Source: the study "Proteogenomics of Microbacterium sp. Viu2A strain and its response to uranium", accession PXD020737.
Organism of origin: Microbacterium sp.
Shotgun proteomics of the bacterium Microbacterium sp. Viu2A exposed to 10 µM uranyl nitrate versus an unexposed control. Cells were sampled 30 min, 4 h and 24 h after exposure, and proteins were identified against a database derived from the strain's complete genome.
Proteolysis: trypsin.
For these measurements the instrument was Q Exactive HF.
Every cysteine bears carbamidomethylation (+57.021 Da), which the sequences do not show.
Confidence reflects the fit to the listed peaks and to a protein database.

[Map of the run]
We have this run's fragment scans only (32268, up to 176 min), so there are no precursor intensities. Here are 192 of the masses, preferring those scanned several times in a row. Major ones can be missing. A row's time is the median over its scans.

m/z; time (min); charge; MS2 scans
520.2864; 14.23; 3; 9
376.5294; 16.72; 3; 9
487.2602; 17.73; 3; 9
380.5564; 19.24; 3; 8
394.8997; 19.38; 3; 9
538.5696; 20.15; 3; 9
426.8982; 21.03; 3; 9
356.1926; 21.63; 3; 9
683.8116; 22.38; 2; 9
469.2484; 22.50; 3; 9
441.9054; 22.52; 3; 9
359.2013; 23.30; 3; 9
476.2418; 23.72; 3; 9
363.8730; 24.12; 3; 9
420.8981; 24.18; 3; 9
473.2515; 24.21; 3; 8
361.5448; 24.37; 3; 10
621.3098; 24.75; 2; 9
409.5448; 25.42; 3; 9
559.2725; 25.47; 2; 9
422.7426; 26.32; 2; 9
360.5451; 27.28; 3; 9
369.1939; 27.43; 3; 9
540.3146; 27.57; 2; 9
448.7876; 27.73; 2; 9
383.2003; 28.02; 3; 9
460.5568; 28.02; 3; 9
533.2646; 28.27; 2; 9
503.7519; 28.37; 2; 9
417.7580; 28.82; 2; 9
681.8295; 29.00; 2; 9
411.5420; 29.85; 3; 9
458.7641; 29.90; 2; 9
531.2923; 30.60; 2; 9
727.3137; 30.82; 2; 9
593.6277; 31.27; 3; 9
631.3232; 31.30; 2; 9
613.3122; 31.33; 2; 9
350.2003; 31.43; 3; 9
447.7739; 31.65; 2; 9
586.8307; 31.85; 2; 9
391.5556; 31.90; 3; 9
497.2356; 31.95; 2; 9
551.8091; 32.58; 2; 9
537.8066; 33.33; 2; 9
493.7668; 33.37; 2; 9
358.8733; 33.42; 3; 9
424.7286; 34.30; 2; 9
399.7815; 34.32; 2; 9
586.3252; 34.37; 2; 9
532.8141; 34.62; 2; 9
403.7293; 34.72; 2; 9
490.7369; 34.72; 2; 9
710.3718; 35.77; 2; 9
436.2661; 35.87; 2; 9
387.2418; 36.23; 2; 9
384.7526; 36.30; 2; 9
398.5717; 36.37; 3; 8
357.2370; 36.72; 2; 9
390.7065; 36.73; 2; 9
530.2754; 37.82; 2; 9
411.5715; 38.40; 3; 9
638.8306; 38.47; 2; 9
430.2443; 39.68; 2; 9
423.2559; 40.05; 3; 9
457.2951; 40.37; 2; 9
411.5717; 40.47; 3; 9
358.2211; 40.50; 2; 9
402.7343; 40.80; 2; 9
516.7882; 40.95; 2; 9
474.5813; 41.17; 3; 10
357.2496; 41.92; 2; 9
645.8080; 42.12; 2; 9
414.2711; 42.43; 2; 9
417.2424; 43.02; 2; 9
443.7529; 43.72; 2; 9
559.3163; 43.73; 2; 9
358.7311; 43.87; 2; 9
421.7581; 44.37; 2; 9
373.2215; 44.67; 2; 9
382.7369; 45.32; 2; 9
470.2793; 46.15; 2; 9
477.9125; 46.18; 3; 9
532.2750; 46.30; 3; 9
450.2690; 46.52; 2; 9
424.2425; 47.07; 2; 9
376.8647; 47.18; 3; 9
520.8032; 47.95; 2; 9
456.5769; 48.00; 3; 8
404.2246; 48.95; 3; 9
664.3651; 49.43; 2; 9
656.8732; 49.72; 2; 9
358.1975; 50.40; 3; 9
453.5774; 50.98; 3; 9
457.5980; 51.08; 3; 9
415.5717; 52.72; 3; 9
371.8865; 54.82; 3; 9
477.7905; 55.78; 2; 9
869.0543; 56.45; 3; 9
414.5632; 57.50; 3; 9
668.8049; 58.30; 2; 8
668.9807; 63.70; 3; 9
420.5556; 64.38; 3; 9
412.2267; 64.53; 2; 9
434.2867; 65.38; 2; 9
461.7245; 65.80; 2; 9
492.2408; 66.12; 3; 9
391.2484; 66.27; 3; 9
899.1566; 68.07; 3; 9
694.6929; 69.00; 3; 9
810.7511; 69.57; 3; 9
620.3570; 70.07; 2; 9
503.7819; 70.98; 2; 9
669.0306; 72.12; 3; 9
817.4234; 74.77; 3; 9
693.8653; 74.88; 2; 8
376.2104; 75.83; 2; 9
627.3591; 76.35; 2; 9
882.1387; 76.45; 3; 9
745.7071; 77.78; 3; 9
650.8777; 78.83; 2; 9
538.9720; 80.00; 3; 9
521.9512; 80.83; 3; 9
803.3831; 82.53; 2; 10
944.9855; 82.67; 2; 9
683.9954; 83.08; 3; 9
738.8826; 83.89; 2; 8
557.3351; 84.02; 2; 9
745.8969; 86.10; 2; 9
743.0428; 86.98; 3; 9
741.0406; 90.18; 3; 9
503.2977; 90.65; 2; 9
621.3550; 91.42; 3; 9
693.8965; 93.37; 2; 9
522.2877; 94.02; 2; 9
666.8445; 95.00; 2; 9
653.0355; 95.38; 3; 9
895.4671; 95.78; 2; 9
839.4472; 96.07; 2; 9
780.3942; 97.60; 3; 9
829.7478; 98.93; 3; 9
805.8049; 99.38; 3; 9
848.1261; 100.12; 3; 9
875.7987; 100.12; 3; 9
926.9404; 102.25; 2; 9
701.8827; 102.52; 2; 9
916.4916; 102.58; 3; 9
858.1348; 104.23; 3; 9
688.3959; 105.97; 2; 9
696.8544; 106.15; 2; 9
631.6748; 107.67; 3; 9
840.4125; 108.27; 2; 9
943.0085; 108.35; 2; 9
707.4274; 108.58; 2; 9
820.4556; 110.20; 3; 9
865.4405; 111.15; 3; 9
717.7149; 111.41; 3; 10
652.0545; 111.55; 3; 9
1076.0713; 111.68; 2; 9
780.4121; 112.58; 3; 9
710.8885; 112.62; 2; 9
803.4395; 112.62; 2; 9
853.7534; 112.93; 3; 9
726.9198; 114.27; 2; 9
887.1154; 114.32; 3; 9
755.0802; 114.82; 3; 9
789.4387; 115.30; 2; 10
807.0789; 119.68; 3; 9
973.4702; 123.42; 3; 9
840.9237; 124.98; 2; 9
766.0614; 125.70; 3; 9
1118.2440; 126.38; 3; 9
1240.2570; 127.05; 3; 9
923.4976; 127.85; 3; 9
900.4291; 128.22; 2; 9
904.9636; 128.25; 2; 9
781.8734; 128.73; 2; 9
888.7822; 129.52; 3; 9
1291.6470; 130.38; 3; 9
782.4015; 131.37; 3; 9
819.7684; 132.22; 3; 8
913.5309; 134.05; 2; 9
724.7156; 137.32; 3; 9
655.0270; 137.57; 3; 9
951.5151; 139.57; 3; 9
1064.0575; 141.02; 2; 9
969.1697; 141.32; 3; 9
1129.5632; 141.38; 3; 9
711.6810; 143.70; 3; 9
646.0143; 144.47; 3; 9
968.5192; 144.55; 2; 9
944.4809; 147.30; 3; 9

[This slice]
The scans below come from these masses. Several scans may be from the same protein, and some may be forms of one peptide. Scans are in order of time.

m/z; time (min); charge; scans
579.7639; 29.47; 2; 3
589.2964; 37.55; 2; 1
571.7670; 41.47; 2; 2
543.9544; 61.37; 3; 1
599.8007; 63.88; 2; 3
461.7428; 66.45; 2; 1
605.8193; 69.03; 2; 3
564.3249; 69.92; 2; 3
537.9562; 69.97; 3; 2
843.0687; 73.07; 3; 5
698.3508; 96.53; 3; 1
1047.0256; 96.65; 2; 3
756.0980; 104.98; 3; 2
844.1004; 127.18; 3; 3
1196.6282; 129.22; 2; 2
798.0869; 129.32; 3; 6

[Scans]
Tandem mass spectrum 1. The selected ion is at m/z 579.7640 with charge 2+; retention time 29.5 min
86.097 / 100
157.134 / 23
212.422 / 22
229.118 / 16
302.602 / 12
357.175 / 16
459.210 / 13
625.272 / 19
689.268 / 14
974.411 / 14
Annotation: 86.097 immonium L/I, 229.118 internal-ID, 357.175 b4, 459.210 y3, 625.272 y5-CH4SO, 689.268 y5
Assignment: GAIDIDDHM[Oxidation]R (0.90)

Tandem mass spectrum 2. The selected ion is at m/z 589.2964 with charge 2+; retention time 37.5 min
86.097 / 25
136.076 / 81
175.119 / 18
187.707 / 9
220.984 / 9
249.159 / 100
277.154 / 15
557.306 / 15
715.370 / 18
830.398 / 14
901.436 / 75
Annotation: 86.097 immonium L/I, 136.076 immonium Y, 175.119 y1, 249.159 a2, 277.154 b2, 557.306 y5, 715.370 y7, 830.398 y8, 901.436 y9
Assignment: YIADGTPVADR (0.99)

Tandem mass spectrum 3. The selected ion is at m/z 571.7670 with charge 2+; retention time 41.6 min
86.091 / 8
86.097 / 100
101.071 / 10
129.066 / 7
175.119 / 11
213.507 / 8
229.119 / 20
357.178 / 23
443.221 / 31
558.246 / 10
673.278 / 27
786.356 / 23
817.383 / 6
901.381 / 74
Compared with scan 1, the neutral mass is about 15.99 Da lighter. Shared peaks include scan 1's b4. Shifted by that mass: that scan's y3 to 443.221, y5 to 673.278.
Annotation: 86.097 immonium L/I, 101.071 a2, 129.066 b2, 175.119 y1, 229.119 internal-ID, 357.178 b4, 443.221 y3, 558.246 y4, 673.278 y5, 786.356 y6, 901.381 y7
Assignment: GAIDIDDHMR (0.99)

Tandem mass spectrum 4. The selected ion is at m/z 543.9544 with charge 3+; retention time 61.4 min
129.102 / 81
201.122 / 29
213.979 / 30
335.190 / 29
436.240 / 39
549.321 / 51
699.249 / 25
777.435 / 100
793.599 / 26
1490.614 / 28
Annotation: 129.102 y1-H2O, 335.190 y3, 436.240 y4, 549.321 y5, 777.435 y7
Assignment: QYKNYGVDILTSTK (0.90)

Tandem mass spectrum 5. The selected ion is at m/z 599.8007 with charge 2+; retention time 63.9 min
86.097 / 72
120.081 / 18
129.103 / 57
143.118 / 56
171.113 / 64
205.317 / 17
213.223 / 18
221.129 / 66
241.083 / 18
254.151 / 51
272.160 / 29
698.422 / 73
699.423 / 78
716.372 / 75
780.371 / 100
Annotation: 120.081 immonium F, 129.103 y1-H2O, 143.118 a2, 171.113 b2, 254.151 b3-H2O, 272.160 b3, 716.372 y7-CH4SO, 780.371 y7
Assignment: VATFPFM[Oxidation]ANGK (0.90)

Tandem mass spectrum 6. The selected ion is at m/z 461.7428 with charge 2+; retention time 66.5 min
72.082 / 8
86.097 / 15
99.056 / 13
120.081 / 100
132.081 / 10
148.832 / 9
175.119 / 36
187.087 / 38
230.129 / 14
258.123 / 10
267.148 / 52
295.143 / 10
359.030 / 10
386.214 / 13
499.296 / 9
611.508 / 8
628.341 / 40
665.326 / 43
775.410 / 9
Annotation: 86.097 immonium L/I, 120.081 immonium F, 175.119 y1, 267.148 a2, 295.143 b2, 386.214 y3, 499.296 y4, 628.341 y5, 775.410 y6
Assignment: FFEIPNR (0.99)

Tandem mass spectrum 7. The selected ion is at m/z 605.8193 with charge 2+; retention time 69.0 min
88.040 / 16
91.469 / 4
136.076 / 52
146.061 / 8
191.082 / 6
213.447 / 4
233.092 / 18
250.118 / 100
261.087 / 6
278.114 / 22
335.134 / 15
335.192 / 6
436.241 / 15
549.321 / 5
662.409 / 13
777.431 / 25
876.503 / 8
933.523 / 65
Against scan 4, the neutral mass is about 419.22 Da lighter. The peaks in common include scan 4's y3, y4, y5 and y7.
Annotation: 88.040 immonium D, 136.076 immonium Y, 250.118 a2, 261.087 b2-NH3, 278.114 b2, 335.134 b3, 335.192 y3, 436.241 y4, 549.321 y5, 662.409 y6, 777.431 y7, 876.503 y8, 933.523 y9
Assignment: NYGVDILTSTK (0.99)

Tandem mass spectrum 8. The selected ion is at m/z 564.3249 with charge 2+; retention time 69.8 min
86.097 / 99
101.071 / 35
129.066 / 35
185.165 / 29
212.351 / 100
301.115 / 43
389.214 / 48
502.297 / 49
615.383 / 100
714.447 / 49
Annotation: 86.097 immonium L/I, 101.071 a2, 129.066 b2, 301.115 b4, 389.214 y5, 502.297 y6, 615.383 y7, 714.447 y8
Assignment: GAGDLVILGAGGK (0.99)

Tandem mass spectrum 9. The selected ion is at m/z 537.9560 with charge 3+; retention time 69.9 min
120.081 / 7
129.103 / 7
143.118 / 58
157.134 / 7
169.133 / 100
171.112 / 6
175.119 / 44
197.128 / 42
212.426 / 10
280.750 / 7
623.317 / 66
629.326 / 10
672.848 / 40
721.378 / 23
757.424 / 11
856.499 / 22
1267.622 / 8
Annotation: 143.118 a2, 169.133 internal-PV-CO, 171.112 b2, 175.119 y1, 197.128 internal-PV, 623.317 y10²⁺, 629.326 y5, 672.848 y11²⁺, 721.378 y12²⁺
Assignment: GIPVMEVTRPELDR (0.90)

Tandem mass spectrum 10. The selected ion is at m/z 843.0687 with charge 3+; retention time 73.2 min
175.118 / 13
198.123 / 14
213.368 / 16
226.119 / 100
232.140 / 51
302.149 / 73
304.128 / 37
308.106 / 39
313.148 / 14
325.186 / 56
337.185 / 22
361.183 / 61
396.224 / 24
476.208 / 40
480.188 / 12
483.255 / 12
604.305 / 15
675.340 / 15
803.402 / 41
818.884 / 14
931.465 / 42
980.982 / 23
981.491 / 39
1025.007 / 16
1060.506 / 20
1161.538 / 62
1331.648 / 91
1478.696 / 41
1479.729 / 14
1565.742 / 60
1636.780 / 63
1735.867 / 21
Annotation: 175.118 y1, 198.123 internal-PQ-CO, 226.119 internal-PQ, 232.140 y2, 302.149 b3-H2O, 308.106 internal-FC, 313.148 internal-SPQ, 325.186 internal-PQV, 361.183 y3, 396.224 internal-PQVA, 476.208 y4, 480.188 b4, 483.255 internal-PQVAS, 604.305 y5, 675.340 y6, 803.402 y7, 818.884 y15²⁺, 931.465 y8, 980.982 y18²⁺, 981.491 y18²⁺+i, 1060.506 y9, 1161.538 y10, 1331.648 y12, 1478.696 y13, 1565.742 y14, 1636.780 y15, 1735.867 y16
Assignment: ATFCSPQVASFGLTEQQAKDEGR (0.99)

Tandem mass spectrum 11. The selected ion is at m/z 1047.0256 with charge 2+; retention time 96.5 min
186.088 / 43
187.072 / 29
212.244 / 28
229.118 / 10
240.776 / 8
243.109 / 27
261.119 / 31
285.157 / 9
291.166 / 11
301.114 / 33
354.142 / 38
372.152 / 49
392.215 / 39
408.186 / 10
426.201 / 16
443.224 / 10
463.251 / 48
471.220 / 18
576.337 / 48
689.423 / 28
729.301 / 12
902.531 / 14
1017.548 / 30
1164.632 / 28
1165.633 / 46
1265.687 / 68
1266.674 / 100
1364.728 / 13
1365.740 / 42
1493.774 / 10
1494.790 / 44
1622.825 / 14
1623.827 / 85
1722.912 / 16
Annotation: 186.088 internal-GQ, 187.072 b2, 229.118 internal-VE, 285.157 internal-GQV, 291.166 y3, 301.114 internal-DGQ, 354.142 b4-H2O, 372.152 b4, 392.215 y4, 443.224 a5, 463.251 y5, 471.220 b5, 576.337 y6, 689.423 y7, 729.301 b7, 902.531 y9, 1017.548 y10, 1164.632 y11, 1265.687 y12, 1364.728 y13, 1493.774 y14, 1622.825 y15
Assignment: ADGQVEEVTFDNVIIATGSK (0.99)

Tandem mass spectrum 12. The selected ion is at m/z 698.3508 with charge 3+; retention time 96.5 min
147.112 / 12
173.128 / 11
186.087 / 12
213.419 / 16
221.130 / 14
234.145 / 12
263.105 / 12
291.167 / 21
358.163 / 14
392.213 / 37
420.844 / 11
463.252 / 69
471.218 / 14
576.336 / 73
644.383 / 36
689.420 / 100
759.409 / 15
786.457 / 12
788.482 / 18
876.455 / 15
Same neutral mass as scan 11, in a different charge state and at about the same time. Shared peaks include that scan's b5, y3, y4, y5, y6 and y7.
Annotation: 147.112 y1, 186.087 internal-GQ, 234.145 y2, 263.105 internal-FD, 291.167 y3, 358.163 internal-VEE, 392.213 y4, 463.252 y5, 471.218 b5, 576.336 y6, 689.420 y7, 788.482 y8
Assignment: ADGQVEEVTFDNVIIATGSK (0.90)

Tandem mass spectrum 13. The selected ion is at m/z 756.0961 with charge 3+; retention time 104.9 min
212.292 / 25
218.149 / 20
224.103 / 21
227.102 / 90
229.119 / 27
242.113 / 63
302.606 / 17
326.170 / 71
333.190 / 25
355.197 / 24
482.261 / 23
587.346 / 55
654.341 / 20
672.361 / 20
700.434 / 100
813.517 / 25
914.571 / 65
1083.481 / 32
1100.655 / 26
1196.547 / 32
Annotation: 218.149 y2, 227.102 internal-PE, 229.119 internal-VE, 242.113 b3-H2O, 326.170 internal-VPE, 355.197 b4-H2O, 587.346 y6, 654.341 b7-H2O, 672.361 b7, 700.434 y7, 813.517 y8, 914.571 y9
Assignment: ATSIVEAVPEVAGQTILVNGVAK (0.90)

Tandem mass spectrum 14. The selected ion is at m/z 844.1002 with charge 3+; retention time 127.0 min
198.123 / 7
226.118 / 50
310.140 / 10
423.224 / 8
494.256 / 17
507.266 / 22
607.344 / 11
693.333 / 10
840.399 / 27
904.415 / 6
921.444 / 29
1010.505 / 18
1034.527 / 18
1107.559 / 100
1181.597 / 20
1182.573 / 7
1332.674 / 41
Annotation: none made
Assignment: no confident match

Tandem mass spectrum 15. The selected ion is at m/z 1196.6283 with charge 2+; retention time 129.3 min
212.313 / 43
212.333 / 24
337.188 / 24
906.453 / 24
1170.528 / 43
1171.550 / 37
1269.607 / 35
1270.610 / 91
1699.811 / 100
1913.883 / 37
Annotation: 906.453 y7, 1170.528 y9, 1269.607 y10
Assignment: LLPGVTLSENVVTYEEQIMTR (0.60) / something unlisted (0.40)

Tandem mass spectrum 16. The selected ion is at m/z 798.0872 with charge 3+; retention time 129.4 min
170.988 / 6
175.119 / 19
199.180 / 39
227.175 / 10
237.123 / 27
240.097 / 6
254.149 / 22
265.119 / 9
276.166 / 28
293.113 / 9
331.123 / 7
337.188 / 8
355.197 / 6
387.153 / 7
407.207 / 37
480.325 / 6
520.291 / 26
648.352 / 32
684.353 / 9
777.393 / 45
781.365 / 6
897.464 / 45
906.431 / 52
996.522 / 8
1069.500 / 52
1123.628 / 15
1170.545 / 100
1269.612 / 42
Annotation: 175.119 y1, 199.180 a2, 227.175 b2, 237.123 internal-TY-CO, 254.149 internal-PGV, 265.119 internal-TY, 276.166 y2, 293.113 internal-YE, 331.123 internal-SEN, 355.197 internal-PGVT, 387.153 internal-EEQ, 407.207 y3, 520.291 y4, 648.352 y5, 777.393 y6, 906.431 y7, 1069.500 y8, 1123.628 b11, 1170.545 y9, 1269.612 y10
Assignment: LLPGVTLSENVVTYEEQIMTR (0.99)

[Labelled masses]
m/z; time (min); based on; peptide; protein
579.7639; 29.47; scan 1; GAIDIDDHM[Oxidation]R; lpdA
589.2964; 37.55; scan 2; YIADGTPVADR; Alpha/beta hydrolase (A0ACD4B601)
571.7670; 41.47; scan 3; GAIDIDDHMR; lpdA
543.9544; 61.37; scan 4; QYKNYGVDILTSTK; lpdA
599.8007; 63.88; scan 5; VATFPFM[Oxidation]ANGK; lpdA
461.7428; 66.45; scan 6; FFEIPNR; Alpha/beta hydrolase (A0ACD4B601)
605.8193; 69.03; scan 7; NYGVDILTSTK; lpdA
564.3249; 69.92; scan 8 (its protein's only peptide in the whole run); GAGDLVILGAGGK; Epimerase (A0AAD3WZV4) (rests on one peptide)
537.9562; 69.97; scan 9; GIPVMEVTRPELDR; rlmB
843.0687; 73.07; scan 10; ATFCSPQVASFGLTEQQAKDEGR; lpdA
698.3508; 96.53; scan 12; ADGQVEEVTFDNVIIATGSK; lpdA
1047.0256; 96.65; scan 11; ADGQVEEVTFDNVIIATGSK; lpdA
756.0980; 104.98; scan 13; ATSIVEAVPEVAGQTILVNGVAK; Aminotransferase (A0AAD3ZZ84)
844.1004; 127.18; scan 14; unlabelled; -
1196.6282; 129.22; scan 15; LLPGVTLSENVVTYEEQIMTR (uncertain); lpdA, if the peptide is right
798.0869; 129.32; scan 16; LLPGVTLSENVVTYEEQIMTR; lpdA

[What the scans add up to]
- Scans 1, 3, 4, 5, 7, 10, 11, 12 and 16: 7 peptides of Dihydrolipoyl dehydrogenase (lpdA, A0ACD4B9U1, Microbacterium maritypicum). These scans cover residues 126-145, 148-168, 221-234, 290-299, 349-371 and 375-385 of its 465 residues. Scan 15 may belong here too.
- Scans 2 and 6: 2 peptides of Alpha/beta hydrolase (NMQ05_17625, A0ACD4B601, Microbacterium maritypicum). These scans cover residues 157-167 and 238-244 of its 266 residues.